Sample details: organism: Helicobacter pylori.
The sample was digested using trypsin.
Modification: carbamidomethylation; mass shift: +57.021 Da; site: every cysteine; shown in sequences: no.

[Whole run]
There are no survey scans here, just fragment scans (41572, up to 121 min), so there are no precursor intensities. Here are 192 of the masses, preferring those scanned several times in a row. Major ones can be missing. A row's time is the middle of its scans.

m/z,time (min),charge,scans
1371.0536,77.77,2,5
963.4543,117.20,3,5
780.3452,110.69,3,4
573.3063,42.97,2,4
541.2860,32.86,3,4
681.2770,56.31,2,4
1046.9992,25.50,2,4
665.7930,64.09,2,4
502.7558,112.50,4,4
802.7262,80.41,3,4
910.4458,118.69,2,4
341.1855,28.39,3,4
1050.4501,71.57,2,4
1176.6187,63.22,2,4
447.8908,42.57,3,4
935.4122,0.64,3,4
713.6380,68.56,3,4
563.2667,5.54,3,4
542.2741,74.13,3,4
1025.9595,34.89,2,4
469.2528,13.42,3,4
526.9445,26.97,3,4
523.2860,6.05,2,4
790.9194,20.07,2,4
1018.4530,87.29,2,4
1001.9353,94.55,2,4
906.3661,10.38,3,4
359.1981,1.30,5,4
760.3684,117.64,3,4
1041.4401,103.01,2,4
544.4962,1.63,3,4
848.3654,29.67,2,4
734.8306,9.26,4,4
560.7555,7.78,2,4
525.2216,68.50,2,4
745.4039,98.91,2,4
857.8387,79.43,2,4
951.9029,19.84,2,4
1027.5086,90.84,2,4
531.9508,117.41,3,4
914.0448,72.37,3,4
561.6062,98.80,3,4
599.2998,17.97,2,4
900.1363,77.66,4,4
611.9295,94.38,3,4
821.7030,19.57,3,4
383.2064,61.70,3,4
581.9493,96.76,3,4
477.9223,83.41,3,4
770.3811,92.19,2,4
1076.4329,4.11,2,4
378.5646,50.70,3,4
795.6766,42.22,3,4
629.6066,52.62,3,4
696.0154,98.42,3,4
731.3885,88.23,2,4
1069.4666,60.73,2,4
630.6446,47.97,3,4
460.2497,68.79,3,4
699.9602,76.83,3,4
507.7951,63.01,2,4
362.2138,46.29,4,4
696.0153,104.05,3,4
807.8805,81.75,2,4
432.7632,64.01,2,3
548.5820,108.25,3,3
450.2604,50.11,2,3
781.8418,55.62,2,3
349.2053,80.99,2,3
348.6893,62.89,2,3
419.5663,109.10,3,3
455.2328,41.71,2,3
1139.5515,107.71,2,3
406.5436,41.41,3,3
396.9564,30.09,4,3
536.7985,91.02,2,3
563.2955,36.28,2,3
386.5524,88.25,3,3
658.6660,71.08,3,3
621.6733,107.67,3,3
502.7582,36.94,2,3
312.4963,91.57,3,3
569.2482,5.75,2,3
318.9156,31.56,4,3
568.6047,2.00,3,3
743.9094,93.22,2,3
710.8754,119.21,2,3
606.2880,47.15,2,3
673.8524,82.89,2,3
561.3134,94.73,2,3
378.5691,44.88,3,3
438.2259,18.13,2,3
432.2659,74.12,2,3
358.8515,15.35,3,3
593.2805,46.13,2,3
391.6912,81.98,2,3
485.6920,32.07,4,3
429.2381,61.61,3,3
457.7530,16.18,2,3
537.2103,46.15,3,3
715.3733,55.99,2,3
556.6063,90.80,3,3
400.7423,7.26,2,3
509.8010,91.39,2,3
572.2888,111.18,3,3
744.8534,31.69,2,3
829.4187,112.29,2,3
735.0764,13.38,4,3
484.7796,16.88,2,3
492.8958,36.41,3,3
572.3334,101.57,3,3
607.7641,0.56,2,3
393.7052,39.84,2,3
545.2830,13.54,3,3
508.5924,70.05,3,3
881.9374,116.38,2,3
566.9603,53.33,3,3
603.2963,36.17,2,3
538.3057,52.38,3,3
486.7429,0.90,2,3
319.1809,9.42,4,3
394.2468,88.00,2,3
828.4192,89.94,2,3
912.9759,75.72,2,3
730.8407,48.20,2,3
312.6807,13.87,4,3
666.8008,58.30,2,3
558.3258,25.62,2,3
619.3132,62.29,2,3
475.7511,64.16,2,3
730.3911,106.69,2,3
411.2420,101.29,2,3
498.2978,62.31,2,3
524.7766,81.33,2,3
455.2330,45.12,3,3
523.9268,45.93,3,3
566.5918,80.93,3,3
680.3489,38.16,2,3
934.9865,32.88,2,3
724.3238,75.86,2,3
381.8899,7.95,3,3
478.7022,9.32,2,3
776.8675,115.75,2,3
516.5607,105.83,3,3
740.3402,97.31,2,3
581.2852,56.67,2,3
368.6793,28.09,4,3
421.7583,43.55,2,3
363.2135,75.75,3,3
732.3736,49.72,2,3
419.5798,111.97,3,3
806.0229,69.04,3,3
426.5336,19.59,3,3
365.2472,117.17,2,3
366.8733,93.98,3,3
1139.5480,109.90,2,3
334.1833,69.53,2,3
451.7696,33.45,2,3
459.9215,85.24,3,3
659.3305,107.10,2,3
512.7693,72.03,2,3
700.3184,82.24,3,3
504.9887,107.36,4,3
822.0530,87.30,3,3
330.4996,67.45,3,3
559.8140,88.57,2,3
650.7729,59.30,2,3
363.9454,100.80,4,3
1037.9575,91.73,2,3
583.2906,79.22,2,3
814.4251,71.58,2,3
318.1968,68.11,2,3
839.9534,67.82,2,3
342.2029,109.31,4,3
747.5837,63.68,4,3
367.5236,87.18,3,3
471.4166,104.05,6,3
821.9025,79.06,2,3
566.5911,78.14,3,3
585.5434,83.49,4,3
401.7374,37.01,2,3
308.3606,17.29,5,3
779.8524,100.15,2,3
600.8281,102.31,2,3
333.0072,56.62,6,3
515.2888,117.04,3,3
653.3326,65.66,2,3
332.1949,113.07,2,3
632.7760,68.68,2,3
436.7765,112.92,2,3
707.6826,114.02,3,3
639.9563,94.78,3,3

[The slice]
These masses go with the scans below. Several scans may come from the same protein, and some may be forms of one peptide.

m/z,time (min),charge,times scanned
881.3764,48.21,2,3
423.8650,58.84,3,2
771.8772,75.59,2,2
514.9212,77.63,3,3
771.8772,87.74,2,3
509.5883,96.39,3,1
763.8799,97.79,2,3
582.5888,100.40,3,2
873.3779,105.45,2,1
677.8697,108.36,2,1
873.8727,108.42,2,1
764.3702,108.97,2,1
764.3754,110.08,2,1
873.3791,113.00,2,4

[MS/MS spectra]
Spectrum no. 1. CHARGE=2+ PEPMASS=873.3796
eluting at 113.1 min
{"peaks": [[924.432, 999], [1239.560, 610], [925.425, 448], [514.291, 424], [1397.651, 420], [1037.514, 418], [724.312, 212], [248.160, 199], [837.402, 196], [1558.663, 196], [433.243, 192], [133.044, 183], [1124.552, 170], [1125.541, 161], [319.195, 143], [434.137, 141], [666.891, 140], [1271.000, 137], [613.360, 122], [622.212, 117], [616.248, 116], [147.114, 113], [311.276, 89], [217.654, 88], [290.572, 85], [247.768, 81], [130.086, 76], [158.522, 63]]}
ID: TSCGTDSLSLCMNATK [0.99]
Assigned peaks: y1+ = 147.114, y2+ = 248.160, y3+ = 319.195, y4+ = 433.243, y6+ = 724.312, y7+ = 837.402, y8+ = 924.432, y9+ = 1037.514, y10+ = 1124.552, y11+ = 1239.560, y13+ = 1397.651, b6+ = 622.212, y1-NH3+ = 130.086, int CGTD = 434.137, imm. C(cam) = 133.044

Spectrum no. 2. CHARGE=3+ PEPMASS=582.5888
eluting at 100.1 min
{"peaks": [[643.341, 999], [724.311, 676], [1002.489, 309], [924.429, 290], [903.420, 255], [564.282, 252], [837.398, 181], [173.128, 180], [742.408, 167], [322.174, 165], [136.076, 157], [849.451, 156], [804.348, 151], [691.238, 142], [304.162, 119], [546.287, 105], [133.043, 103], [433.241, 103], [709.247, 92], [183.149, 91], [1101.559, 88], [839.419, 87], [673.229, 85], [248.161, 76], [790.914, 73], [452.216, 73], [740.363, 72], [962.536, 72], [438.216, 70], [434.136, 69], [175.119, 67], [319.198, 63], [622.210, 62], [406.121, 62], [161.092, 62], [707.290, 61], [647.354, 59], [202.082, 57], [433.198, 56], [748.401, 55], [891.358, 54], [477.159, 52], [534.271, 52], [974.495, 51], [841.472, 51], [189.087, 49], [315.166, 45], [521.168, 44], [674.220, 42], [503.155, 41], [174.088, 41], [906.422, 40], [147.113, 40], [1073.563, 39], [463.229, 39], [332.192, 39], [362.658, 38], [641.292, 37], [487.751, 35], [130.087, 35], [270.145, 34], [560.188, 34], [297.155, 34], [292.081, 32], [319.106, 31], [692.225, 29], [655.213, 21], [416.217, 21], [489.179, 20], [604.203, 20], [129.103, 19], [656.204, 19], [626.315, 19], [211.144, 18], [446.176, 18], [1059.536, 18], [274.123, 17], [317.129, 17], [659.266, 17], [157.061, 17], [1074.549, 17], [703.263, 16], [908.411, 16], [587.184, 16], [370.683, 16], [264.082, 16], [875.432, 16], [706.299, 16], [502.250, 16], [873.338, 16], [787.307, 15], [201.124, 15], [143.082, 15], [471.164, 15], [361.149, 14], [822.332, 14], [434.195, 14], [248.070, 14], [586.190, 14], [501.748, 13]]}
The same neutral mass as scan 1, in a different charge state, but 13 min earlier. The peaks in common include that scan's b6+, y1+, y2+, y3+, y4+, y6+, y7+ and y8+.
ID: TSCGTDSLSLCMNATK [0.99]
Assigned peaks: y1+ = 147.113, y2+ = 248.161, y3+ = 319.198, y4+ = 433.241, y5+ = 564.282, y6+ = 724.311, y6++ = 362.658, y7+ = 837.398, y8+ = 924.429, b2+ = 189.087, b6+ = 622.210, b7+ = 709.247, b8+ = 822.332, y1-H2O+ = 129.103, y1-NH3+ = 130.087, y4-NH3+ = 416.217, y6-H2O+ = 706.299, y6-NH3+ = 707.290, y8-H2O+ = 906.422, b5-H2O+ = 489.179, b6-H2O+ = 604.203, b7-H2O+ = 691.238, b9-H2O+ = 891.358, a2+ = 161.092, int MNA = 317.129, int CGT = 319.106, int CMN = 406.121, int CGTD = 434.136, int CMNA = 477.159, imm. C(cam) = 133.043
Probably mixed in: YPEREEVVVPIEER (3+, m/z 581.97): y1+ = 175.119, y2+ = 304.162, y4+ = 546.287, y5+ = 643.341, y6+ = 742.408, b6+ = 804.348, b7+ = 903.420, b8+ = 1002.489, b9+ = 1101.559

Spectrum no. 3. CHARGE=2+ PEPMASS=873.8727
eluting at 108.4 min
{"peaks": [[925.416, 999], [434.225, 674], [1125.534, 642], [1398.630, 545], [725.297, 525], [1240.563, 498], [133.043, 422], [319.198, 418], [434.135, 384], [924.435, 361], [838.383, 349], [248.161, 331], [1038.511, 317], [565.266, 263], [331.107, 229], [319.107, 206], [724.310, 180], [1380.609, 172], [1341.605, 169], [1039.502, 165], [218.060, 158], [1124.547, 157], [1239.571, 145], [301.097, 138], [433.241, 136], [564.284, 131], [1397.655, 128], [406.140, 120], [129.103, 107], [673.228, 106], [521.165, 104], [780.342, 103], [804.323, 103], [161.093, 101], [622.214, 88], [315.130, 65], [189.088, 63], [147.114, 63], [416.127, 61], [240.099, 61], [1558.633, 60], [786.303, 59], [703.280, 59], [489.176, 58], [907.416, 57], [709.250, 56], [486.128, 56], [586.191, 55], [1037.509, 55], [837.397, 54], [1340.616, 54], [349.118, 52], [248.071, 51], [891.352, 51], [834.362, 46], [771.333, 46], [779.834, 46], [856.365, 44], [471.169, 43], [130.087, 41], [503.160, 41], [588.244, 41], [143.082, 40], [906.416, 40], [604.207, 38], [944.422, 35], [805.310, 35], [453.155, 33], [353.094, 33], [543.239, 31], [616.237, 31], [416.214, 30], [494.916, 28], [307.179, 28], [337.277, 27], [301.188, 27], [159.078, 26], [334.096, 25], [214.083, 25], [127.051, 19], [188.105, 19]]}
Compared with scan 1, this peptide measures about 0.99 Da heavier. Shared peaks include that scan's b6+, y1+, y2+ and y3+. Shifted by that mass: that scan's y4+ to 434.225, y6+ to 725.297, y7+ to 838.383, y8+ to 925.416, y10+ to 1125.534.
ID: TSCGTDSLSLCMN[Deamidated]ATK [0.98]
Assigned peaks: y1+ = 147.114, y2+ = 248.161, y3+ = 319.198, y4+ = 434.225, y5+ = 565.266, y6+ = 725.297, y7+ = 838.383, y8+ = 925.416, y10+ = 1125.534, y11+ = 1240.563, y12+ = 1341.605, y13+ = 1398.630, y14++ = 779.834, b2+ = 189.088, b3+ = 349.118, b4+ = 406.140, b6+ = 622.214, b7+ = 709.250, y1-H2O+ = 129.103, y1-NH3+ = 130.087, y3-H2O+ = 301.188, y4-H2O+ = 416.214, y13-H2O+ = 1380.609, b3-H2O+ = 331.107, b5-H2O+ = 489.176, b6-H2O+ = 604.207, b8-H2O+ = 804.323, b9-H2O+ = 891.352, a2+ = 161.093, int GT = 159.078, int CG = 218.060, int SC = 248.071, int CGT-H2O = 301.097, int CGT = 319.107, int CGTD = 434.135, imm. C(cam) = 133.043

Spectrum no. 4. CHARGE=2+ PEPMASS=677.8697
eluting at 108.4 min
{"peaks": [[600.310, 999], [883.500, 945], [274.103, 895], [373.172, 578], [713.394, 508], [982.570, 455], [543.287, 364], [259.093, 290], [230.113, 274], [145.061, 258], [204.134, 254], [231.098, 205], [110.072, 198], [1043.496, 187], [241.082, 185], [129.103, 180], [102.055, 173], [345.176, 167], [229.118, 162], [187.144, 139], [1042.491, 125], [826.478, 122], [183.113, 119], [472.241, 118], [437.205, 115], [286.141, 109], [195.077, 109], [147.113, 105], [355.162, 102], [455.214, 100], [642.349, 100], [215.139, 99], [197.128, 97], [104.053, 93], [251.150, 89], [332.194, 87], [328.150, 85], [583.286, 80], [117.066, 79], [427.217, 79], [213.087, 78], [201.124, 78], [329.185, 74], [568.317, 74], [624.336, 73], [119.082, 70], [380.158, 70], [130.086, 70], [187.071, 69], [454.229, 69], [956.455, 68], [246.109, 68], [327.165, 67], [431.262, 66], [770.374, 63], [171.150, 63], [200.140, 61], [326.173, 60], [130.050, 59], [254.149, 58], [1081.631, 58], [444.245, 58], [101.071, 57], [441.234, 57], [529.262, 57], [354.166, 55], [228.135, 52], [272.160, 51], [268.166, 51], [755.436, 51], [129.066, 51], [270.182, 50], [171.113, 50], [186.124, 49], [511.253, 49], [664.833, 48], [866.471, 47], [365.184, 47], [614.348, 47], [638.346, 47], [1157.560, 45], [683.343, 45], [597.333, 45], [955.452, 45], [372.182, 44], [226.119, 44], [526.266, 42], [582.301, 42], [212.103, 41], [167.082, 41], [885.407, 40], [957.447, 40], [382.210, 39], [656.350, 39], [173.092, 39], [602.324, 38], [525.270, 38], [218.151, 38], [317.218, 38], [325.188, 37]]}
ID: SGEVVGLLGPNGAGK [0.99]
Assigned peaks: y1+ = 147.113, y2+ = 204.134, y4+ = 332.194, y6+ = 543.287, y7+ = 600.310, y8+ = 713.394, y9+ = 826.478, y10+ = 883.500, y11+ = 982.570, y12+ = 1081.631, b2+ = 145.061, b3+ = 274.103, b4+ = 373.172, b5+ = 472.241, b6+ = 529.262, b7+ = 642.349, b8+ = 755.436, y1-H2O+ = 129.103, y1-NH3+ = 130.086, y2-H2O+ = 186.124, y6-NH3+ = 526.266, y7-NH3+ = 583.286, y10-NH3+ = 866.471, y13-NH3++ = 597.333, b4-H2O+ = 355.162, b5-H2O+ = 454.229, b6-H2O+ = 511.253, b7-H2O+ = 624.336, a2+ = 117.066, a3+ = 246.109, a4+ = 345.176, a5+ = 444.245, a7+ = 614.348, int GA-CO = 101.071, int GA = 129.066, int GL = 171.113, int GE = 187.071, int EV-CO = 201.124, int PN = 212.103, int EV = 229.118, int LGP = 268.166, int VGL = 270.182, int GEV = 286.141, int LGPN = 382.210, imm. E = 102.055
Probably mixed in: EEITQVATISANSDHNIGK (3+, m/z 676.34): b2+ = 259.093, y3+ = 317.218, y4+ = 431.262, y5+ = 568.317, y6+ = 683.343, y10+ = 1042.491

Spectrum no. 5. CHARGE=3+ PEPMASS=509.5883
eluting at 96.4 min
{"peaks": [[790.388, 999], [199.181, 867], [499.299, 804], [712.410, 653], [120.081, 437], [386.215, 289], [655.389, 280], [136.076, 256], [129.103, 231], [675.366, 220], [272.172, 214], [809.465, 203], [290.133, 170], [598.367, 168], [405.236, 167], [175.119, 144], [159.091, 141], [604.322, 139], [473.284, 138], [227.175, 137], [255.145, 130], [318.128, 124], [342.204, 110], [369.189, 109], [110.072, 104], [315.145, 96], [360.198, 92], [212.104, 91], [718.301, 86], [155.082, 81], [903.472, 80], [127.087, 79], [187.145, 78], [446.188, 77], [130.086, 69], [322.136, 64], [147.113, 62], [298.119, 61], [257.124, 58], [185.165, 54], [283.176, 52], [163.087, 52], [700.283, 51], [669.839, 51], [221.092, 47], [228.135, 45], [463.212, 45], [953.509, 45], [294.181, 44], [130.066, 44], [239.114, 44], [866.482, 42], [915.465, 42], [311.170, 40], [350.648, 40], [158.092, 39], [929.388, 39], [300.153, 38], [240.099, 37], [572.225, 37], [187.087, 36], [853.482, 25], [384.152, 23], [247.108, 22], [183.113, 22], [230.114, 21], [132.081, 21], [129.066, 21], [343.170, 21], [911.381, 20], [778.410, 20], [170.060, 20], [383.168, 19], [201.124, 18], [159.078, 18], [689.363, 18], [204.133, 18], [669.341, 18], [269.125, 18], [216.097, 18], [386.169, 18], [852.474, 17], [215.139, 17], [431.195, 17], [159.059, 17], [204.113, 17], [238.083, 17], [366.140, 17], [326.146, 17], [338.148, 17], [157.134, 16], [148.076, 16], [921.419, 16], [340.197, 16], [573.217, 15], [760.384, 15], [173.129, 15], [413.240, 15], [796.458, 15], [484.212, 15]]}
ID: MWQQSGPGGVINPR [0.99]
Assigned peaks: y1+ = 175.119, y2+ = 272.172, y3+ = 386.215, y4+ = 499.299, y5+ = 598.367, y6+ = 655.389, y7+ = 712.410, y8+ = 809.465, y8++ = 405.236, y9+ = 866.482, y10+ = 953.509, b2+ = 318.128, b3+ = 446.188, b6+ = 718.301, b9+ = 929.388, y1-NH3+ = 158.092, y2-NH3+ = 255.145, y3-NH3+ = 369.189, b6-H2O+ = 700.283, b9-H2O+ = 911.381, a2+ = 290.133, int GP-CO = 127.087, int GP = 155.082, int NP = 212.104, int QS = 216.097, int IN = 228.135, int QQ = 257.124, int GPGG = 269.125, int PGGV = 311.170, int WQ = 315.145, imm. W = 159.091
Probably mixed in: LIDAMINAR (2+, m/z 508.78): b2+ = 227.175, b3+ = 342.204, y3+ = 360.198, b4+ = 413.240, y4+ = 473.284, y5+ = 604.322, y6+ = 675.366, y7+ = 790.388, y8+ = 903.472

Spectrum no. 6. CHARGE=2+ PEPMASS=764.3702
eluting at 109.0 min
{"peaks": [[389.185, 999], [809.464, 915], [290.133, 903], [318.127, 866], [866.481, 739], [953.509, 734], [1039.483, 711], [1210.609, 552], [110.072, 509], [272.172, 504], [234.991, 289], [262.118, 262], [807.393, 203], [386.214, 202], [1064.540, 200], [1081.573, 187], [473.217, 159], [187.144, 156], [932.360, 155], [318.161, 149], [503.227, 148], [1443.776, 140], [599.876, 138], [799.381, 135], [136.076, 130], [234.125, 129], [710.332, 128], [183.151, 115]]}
ID: MWEQSGPGGVINPR [0.99]
Assigned peaks: y2+ = 272.172, y3+ = 386.214, y8+ = 809.464, y9+ = 866.481, y10+ = 953.509, y11+ = 1081.573, y12+ = 1210.609, b2+ = 318.127, y11-NH3+ = 1064.540, a2+ = 290.133

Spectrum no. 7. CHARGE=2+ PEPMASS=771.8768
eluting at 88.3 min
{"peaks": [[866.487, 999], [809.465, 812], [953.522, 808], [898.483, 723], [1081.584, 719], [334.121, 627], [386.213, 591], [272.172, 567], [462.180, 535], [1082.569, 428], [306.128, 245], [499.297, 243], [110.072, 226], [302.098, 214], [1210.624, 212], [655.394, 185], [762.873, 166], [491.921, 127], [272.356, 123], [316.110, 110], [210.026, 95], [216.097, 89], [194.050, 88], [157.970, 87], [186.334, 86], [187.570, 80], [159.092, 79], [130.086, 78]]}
Relative to scan 5, the neutral mass is about 16.00 Da heavier. Recurring here: scan 5's y2+, y3+, y4+, y6+, y8+, y9+ and y10+. Shifted by that mass: scan 5's b2+ to 334.121, b3+ to 462.180.
ID: M[Oxidation]WQQSGPGGVINPR [0.99]
Assigned peaks: y2+ = 272.172, y3+ = 386.213, y4+ = 499.297, y6+ = 655.394, y8+ = 809.465, y9+ = 866.487, y10+ = 953.522, y11+ = 1081.584, b2+ = 334.121, b3+ = 462.180, b2-H2O+ = 316.110, a2+ = 306.128, precursor-H2O++ = 762.873, int QS = 216.097, imm. W = 159.092

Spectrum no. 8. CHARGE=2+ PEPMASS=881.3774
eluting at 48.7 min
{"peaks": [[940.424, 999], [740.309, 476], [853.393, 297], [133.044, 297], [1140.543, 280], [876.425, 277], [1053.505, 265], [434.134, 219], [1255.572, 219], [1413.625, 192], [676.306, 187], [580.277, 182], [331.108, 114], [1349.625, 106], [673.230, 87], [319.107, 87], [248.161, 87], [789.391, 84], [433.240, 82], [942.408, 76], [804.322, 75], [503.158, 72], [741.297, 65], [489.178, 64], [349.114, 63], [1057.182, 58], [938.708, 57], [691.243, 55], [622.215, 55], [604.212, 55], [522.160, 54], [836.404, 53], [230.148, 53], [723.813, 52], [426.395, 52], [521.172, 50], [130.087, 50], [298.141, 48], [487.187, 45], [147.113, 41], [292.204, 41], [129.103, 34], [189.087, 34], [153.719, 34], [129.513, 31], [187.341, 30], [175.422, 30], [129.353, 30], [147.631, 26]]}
Relative to scan 1, the neutral mass is about 16.00 Da heavier. Recurring here: that scan's b6+, y1+, y2+ and y4+. Shifted by that mass: scan 1's y6+ to 740.309, y7+ to 853.393, y8+ to 940.424, y9+ to 1053.505, y10+ to 1140.543.
ID: TSCGTDSLSLCM[Oxidation]NATK [0.99]
Assigned peaks: y1+ = 147.113, y2+ = 248.161, y4+ = 433.240, y5+ = 580.277, y6+ = 740.309, y7+ = 853.393, y8+ = 940.424, y9+ = 1053.505, y10+ = 1140.543, y11+ = 1255.572, y13+ = 1413.625, b2+ = 189.087, b3+ = 349.114, b6+ = 622.215, y1-H2O+ = 129.103, y1-NH3+ = 130.087, y2-H2O+ = 230.148, y6-CH4SO+ = 676.306, y7-CH4SO+ = 789.391, y8-CH4SO+ = 876.425, b3-H2O+ = 331.108, b5-H2O+ = 489.178, b6-H2O+ = 604.212, b7-H2O+ = 691.243, b8-H2O+ = 804.322, int CGT = 319.107, int CGTD = 434.134, imm. C(cam) = 133.044

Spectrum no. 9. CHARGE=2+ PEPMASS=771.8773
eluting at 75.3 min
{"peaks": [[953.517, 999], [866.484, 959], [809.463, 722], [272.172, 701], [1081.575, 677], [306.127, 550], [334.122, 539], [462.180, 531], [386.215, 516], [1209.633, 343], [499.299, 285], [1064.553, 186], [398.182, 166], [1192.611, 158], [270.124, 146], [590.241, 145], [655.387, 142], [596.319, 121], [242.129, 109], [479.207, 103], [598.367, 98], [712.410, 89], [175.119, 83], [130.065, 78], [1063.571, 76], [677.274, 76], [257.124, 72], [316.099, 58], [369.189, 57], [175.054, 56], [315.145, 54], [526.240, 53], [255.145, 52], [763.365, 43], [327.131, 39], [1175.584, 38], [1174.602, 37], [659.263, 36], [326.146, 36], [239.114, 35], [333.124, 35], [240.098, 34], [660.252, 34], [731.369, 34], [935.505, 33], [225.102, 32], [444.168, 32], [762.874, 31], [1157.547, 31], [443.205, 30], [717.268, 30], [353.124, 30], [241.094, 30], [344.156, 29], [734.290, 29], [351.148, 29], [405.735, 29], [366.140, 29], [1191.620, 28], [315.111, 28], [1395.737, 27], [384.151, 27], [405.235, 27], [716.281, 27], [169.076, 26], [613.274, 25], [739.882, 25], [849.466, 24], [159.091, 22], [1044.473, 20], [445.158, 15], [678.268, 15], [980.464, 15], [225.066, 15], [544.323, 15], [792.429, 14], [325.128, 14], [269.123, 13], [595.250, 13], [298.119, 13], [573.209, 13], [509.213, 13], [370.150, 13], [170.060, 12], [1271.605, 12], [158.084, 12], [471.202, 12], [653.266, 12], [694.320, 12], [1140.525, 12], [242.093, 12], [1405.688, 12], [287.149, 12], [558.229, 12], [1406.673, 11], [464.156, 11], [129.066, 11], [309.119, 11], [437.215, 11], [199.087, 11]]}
Same precursor as scan 7, but 13 min earlier. Recurring here: that scan's y2+, y3+, y4+, y6+, y8+, y9+, y10+ and y11+.
ID: M[Oxidation]WQQSGPGGVINPR [0.99]
Assigned peaks: y1+ = 175.119, y2+ = 272.172, y3+ = 386.215, y4+ = 499.299, y5+ = 598.367, y6+ = 655.387, y7+ = 712.410, y8+ = 809.463, y8++ = 405.235, y9+ = 866.484, y10+ = 953.517, y11+ = 1081.575, y12+ = 1209.633, b2+ = 334.122, b3+ = 462.180, b4+ = 590.241, b5+ = 677.274, b6+ = 734.290, b11+ = 1157.547, y2-NH3+ = 255.145, y3-NH3+ = 369.189, y8-NH3+ = 792.429, y9-NH3+ = 849.466, y10-H2O+ = 935.505, y11-H2O+ = 1063.571, y11-NH3+ = 1064.553, y12-H2O+ = 1191.620, y12-NH3+ = 1192.611, y12-H2O++ = 596.319, b2-CH4SO+ = 270.124, b3-CH4SO+ = 398.182, b3-H2O+ = 444.168, b3-NH3+ = 445.158, b4-CH4SO+ = 526.240, b4-NH3+ = 573.209, b5-CH4SO+ = 613.274, b5-H2O+ = 659.263, b5-NH3+ = 660.252, b6-H2O+ = 716.281, b6-NH3+ = 717.268, b10-CH4SO+ = 980.464, b11-NH3+ = 1140.525, a2+ = 306.127, precursor-CH4SO++ = 739.882, precursor-H2O++ = 762.874, precursor-NH3++ = 763.365, int QQ = 257.124, int GPGG = 269.123, int WQ-CO = 287.149, int WQ = 315.145, int QQS-H2O = 326.146, int QQS = 344.156, int WQQ = 443.205, imm. W = 159.091

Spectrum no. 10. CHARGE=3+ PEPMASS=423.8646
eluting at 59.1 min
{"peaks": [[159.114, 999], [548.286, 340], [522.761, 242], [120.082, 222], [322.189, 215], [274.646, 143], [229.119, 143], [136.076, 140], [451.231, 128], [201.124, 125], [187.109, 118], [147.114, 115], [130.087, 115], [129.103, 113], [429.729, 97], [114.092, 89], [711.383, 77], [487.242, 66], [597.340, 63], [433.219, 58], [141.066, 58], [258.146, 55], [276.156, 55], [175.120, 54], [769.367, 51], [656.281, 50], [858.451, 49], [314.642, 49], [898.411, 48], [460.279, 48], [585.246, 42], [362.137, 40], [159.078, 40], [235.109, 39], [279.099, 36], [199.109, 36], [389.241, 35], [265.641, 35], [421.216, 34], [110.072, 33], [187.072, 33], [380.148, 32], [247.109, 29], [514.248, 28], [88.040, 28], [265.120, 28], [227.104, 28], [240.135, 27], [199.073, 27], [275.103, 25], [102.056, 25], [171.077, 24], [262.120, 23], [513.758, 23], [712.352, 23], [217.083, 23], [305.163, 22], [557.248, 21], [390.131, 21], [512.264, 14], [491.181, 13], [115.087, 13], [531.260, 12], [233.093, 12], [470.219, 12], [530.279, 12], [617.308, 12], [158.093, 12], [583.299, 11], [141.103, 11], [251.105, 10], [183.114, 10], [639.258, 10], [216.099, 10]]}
ID: VEYDTNPEFR [0.99]
Assigned peaks: y1+ = 175.120, y2+ = 322.189, y3+ = 451.231, y4+ = 548.286, y4++ = 274.646, b2+ = 229.119, y1-NH3+ = 158.093, y2-NH3+ = 305.163, y3-H2O+ = 433.219, y4-H2O+ = 530.279, y4-NH3+ = 531.260, y4-H2O++ = 265.641, a2+ = 201.124, int YDT-H2O = 362.137, int YDT = 380.148, imm. D = 88.040, imm. E = 102.056, imm. F = 120.082, imm. Y = 136.076

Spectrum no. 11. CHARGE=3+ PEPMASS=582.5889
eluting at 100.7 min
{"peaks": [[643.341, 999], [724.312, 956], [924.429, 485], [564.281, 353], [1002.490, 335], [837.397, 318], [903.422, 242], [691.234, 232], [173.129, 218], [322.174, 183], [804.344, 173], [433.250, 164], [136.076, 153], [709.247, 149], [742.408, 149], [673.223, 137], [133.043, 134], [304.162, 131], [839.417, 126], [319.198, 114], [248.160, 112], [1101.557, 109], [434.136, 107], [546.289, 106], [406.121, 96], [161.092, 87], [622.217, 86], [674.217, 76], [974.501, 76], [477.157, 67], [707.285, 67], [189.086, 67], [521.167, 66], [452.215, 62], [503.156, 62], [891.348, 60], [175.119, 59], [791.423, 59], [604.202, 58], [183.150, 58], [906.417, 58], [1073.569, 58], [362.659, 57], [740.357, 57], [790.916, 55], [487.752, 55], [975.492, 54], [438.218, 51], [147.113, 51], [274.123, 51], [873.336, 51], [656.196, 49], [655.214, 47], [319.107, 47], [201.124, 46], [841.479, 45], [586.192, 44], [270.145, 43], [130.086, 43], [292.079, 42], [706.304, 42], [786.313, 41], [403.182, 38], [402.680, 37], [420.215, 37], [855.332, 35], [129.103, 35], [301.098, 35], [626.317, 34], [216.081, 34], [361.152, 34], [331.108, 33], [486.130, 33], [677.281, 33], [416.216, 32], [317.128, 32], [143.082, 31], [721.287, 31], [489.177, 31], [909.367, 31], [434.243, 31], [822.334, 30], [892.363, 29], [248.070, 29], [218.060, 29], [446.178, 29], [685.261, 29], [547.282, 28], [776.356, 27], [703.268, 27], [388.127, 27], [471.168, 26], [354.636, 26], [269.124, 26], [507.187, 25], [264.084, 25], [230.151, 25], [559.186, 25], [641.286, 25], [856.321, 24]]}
The same neutral mass as scan 1, in a different charge state, but 12 min earlier. Shared peaks include scan 1's b6+, y1+, y2+, y3+, y6+, y7+ and y8+.
ID: TSCGTDSLSLCMNATK [0.99]
Assigned peaks: y1+ = 147.113, y2+ = 248.160, y3+ = 319.198, y5+ = 564.281, y6+ = 724.312, y6++ = 362.659, y7+ = 837.397, y8+ = 924.429, b2+ = 189.086, b5+ = 507.187, b6+ = 622.217, b7+ = 709.247, b8+ = 822.334, b9+ = 909.367, y1-H2O+ = 129.103, y1-NH3+ = 130.086, y2-H2O+ = 230.151, y4-NH3+ = 416.216, y6-H2O+ = 706.304, y6-NH3+ = 707.285, y8-H2O+ = 906.417, b3-H2O+ = 331.108, b4-H2O+ = 388.127, b5-H2O+ = 489.177, b6-H2O+ = 604.202, b7-H2O+ = 691.234, b9-H2O+ = 891.348, a2+ = 161.092, int CGT-H2O = 301.098, int MNA = 317.128, int CGT = 319.107, int SLC = 361.152, int DSLS = 403.182, int CMN = 406.121, int CGTD = 434.136, int CMNA = 477.157, imm. C(cam) = 133.043
Probably mixed in: YPEREEVVVPIEER (3+, m/z 581.97): y1+ = 175.119, y2+ = 304.162, y4+ = 546.289, y5+ = 643.341, y6+ = 742.408, y7+ = 841.479, b7+ = 903.422, b8+ = 1002.490, b9+ = 1101.557

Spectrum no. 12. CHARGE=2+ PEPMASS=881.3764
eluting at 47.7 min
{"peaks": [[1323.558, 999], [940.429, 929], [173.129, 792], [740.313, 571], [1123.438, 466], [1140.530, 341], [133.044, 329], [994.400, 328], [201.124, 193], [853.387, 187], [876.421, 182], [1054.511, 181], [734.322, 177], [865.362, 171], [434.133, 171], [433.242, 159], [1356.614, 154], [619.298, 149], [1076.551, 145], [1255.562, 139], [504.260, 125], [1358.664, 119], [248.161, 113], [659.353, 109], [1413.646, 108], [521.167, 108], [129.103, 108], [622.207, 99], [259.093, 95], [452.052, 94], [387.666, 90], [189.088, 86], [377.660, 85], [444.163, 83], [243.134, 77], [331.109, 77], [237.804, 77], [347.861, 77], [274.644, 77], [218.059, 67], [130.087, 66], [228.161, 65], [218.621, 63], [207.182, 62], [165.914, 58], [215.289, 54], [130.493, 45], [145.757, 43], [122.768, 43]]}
Same precursor as scan 8. The peaks in common include scan 8's y2+, y4+, y6+, y7+, y8+, y10+, y11+ and y13+.
ID: TSCGTDSLSLCM[Oxidation]NATK [0.99]
Assigned peaks: y2+ = 248.161, y4+ = 433.242, y6+ = 740.313, y7+ = 853.387, y8+ = 940.429, y10+ = 1140.530, y11+ = 1255.562, y12+ = 1356.614, y13+ = 1413.646, b2+ = 189.088, b6+ = 622.207, y1-H2O+ = 129.103, y1-NH3+ = 130.087, y8-CH4SO+ = 876.421, b3-H2O+ = 331.109, int CGTD = 434.133, imm. C(cam) = 133.044

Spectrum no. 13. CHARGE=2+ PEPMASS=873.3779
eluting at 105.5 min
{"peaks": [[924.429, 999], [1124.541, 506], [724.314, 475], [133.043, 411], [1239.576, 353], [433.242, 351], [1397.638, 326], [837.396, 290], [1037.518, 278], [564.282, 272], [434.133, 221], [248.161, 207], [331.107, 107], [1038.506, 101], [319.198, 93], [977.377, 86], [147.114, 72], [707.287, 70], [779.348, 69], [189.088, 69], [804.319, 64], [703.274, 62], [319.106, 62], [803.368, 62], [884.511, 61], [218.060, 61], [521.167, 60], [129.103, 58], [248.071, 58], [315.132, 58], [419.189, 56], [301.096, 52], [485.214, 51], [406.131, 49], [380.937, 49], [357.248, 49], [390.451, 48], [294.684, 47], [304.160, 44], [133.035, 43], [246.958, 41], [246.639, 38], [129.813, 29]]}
The same neutral mass as scan 2, at another charge, but 5 min later. Shared peaks include that scan's y1+, y2+, y3+, y4+, y5+, y6+, y7+ and y8+.
ID: TSCGTDSLSLCMNATK [0.99]
Assigned peaks: y1+ = 147.114, y2+ = 248.161, y3+ = 319.198, y4+ = 433.242, y5+ = 564.282, y6+ = 724.314, y7+ = 837.396, y8+ = 924.429, y9+ = 1037.518, y10+ = 1124.541, y11+ = 1239.576, y13+ = 1397.638, y14++ = 779.348, b2+ = 189.088, y1-H2O+ = 129.103, y6-NH3+ = 707.287, b3-H2O+ = 331.107, b8-H2O+ = 804.319, int CG = 218.060, int SC = 248.071, int CGT-H2O = 301.096, int CGT = 319.106, int CGTD = 434.133, imm. C(cam) = 133.043

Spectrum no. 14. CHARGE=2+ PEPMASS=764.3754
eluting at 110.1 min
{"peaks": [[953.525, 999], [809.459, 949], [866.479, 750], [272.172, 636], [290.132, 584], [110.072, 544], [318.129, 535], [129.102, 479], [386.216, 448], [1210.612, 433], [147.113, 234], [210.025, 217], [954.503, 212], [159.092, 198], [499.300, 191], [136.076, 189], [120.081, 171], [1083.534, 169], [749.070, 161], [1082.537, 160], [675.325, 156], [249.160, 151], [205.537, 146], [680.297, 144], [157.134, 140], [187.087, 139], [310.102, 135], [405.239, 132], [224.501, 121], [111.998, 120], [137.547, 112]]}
Same precursor as scan 6. The peaks in common include scan 6's b2+, y2+, y3+, y8+, y9+, y10+ and y12+.
ID: MWEQSGPGGVINPR [0.99]
Assigned peaks: y2+ = 272.172, y3+ = 386.216, y4+ = 499.300, y8+ = 809.459, y8++ = 405.239, y9+ = 866.479, y10+ = 953.525, y12+ = 1210.612, b2+ = 318.129, a2+ = 290.132, imm. W = 159.092

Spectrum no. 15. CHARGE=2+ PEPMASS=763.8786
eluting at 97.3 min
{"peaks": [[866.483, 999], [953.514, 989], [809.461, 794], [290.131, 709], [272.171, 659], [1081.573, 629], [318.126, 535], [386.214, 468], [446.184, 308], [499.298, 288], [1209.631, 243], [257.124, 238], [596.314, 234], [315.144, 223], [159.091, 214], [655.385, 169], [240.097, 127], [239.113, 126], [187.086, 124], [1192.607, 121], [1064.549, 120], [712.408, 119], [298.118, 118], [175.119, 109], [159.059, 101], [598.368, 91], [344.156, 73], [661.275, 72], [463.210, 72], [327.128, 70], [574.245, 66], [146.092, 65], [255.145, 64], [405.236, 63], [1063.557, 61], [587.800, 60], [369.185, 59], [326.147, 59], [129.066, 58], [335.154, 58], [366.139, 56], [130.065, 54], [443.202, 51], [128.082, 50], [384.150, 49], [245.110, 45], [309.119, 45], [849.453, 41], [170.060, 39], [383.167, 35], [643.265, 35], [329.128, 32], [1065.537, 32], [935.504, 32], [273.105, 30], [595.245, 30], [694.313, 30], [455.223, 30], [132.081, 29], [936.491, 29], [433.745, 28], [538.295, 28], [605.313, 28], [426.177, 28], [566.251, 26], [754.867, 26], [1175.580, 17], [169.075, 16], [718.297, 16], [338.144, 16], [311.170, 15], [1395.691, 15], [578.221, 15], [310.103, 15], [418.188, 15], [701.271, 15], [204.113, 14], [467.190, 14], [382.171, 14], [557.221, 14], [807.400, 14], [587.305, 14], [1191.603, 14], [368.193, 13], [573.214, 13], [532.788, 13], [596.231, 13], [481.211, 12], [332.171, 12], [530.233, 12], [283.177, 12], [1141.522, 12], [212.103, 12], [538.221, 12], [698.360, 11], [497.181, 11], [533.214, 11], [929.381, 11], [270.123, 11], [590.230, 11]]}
The same neutral mass as scan 5, at another charge. Shared peaks include that scan's y4+, y5+, y6+, y7+, y8+, y8++, y9+ and y10+.
ID: MWQQSGPGGVINPR [0.99]
Assigned peaks: y1+ = 175.119, y2+ = 272.171, y3+ = 386.214, y4+ = 499.298, y5+ = 598.368, y6+ = 655.385, y7+ = 712.408, y8+ = 809.461, y8++ = 405.236, y9+ = 866.483, y9++ = 433.745, y10+ = 953.514, y11+ = 1081.573, y12+ = 1209.631, y12++ = 605.313, y13++ = 698.360, b2+ = 318.126, b3+ = 446.184, b4+ = 574.245, b5+ = 661.275, b6+ = 718.297, y2-NH3+ = 255.145, y3-NH3+ = 369.185, y9-NH3+ = 849.453, y10-H2O+ = 935.504, y10-NH3+ = 936.491, y11-H2O+ = 1063.557, y11-NH3+ = 1064.549, y12-NH3+ = 1192.607, y12-H2O++ = 596.314, b4-NH3+ = 557.221, b5-H2O+ = 643.265, b6-NH3+ = 701.271, a2+ = 290.131, a3+ = 418.188, precursor-H2O++ = 754.867, int NP = 212.103, int QQ = 257.124, int PGGV = 311.170, int WQ = 315.144, int QQS-H2O = 326.147, int QQS = 344.156, int WQQ = 443.202, int WQQS = 530.233, int PGGVIN = 538.295, imm. W = 159.091

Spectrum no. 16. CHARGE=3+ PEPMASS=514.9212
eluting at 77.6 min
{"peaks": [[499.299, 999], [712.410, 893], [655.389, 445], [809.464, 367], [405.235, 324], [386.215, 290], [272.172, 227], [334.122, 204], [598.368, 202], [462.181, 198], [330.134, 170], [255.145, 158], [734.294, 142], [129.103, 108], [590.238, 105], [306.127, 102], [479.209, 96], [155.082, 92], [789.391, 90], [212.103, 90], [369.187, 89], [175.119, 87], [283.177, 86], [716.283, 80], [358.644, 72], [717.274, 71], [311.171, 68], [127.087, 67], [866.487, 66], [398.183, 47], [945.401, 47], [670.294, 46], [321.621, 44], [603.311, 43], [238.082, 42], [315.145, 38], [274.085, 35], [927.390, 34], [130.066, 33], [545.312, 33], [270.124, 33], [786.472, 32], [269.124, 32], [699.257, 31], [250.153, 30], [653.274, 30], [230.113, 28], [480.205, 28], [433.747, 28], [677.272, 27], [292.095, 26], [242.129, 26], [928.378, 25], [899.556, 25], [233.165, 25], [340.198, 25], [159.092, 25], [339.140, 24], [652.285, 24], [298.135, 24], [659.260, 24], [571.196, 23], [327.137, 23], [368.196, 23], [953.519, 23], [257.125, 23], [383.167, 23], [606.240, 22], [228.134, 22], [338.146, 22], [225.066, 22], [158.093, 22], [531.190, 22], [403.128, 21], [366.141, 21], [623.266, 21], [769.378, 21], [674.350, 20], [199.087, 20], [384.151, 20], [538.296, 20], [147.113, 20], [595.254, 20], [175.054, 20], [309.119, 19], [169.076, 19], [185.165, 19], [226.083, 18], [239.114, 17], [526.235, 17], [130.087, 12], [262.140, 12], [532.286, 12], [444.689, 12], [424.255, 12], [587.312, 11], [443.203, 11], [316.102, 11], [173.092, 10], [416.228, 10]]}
The same neutral mass as scan 9, in a different charge state, but 2 min later. Shared peaks include that scan's y4+, y5+, y6+, y7+, y8+, y8++, y9+ and y10+.
ID: M[Oxidation]WQQSGPGGVINPR [0.99]
Assigned peaks: y1+ = 175.119, y2+ = 272.172, y3+ = 386.215, y4+ = 499.299, y4++ = 250.153, y5+ = 598.368, y6+ = 655.389, y7+ = 712.410, y8+ = 809.464, y8++ = 405.235, y9+ = 866.487, y9++ = 433.747, y10+ = 953.519, b2+ = 334.122, b3+ = 462.181, b4+ = 590.238, b5+ = 677.272, b6+ = 734.294, y1-NH3+ = 158.093, y2-NH3+ = 255.145, y3-NH3+ = 369.187, y11-H2O++ = 532.286, b2-CH4SO+ = 270.124, b3-CH4SO+ = 398.183, b5-H2O+ = 659.260, b6-CH4SO+ = 670.294, b6-H2O+ = 716.283, a2+ = 306.127, int GP-CO = 127.087, int GP = 155.082, int NP = 212.103, int IN = 228.134, int QQ = 257.125, int GPGG = 269.124, int PGGV = 311.171, int WQ = 315.145, int VINP = 424.255, int WQQ = 443.203, int PGGVIN = 538.296, imm. W = 159.092

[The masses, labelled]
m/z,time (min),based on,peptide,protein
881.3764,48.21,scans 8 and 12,TSCGTDSLSLCM[Oxidation]NATK,a variant or close relative of Outer membrane beta-barrel protein HofC (A0A438TN65)
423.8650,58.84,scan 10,VEYDTNPEFR,a variant or close relative of Outer membrane beta-barrel protein HofC (A0A438TN65)
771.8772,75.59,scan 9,M[Oxidation]WQQSGPGGVINPR,a variant or close relative of Outer membrane beta-barrel protein HofC (A0A438TN65)
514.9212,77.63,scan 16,M[Oxidation]WQQSGPGGVINPR,a variant or close relative of Outer membrane beta-barrel protein HofC (A0A438TN65)
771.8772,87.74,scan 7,M[Oxidation]WQQSGPGGVINPR,a variant or close relative of Outer membrane beta-barrel protein HofC (A0A438TN65)
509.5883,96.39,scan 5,MWQQSGPGGVINPR,a variant or close relative of Outer membrane beta-barrel protein HofC (A0A438TN65)
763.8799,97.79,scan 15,MWQQSGPGGVINPR,a variant or close relative of Outer membrane beta-barrel protein HofC (A0A438TN65)
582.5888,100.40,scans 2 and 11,TSCGTDSLSLCMNATK,a variant or close relative of Outer membrane beta-barrel protein HofC (A0A438TN65)
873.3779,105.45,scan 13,TSCGTDSLSLCMNATK,a variant or close relative of Outer membrane beta-barrel protein HofC (A0A438TN65)
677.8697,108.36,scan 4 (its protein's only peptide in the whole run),SGEVVGLLGPNGAGK,lptB (rests on one peptide)
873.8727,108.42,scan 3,TSCGTDSLSLCMN[Deamidated]ATK,a variant or close relative of Outer membrane beta-barrel protein HofC (A0A438TN65)
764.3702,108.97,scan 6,MWEQSGPGGVINPR,a variant or close relative of Outer membrane beta-barrel protein HofC (A0A438TN65)
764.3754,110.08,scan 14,MWEQSGPGGVINPR,a variant or close relative of Outer membrane beta-barrel protein HofC (A0A438TN65)
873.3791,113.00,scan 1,TSCGTDSLSLCMNATK,a variant or close relative of Outer membrane beta-barrel protein HofC (A0A438TN65)

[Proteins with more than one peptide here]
- Scans 1, 2, 3, 5, 6, 7, 8, 9, 10, 11, 12, 13, 14, 15 and 16: 4 peptides of Outer membrane beta-barrel protein HofC (EC574_07940, A0A438TN65) or of its close relatives.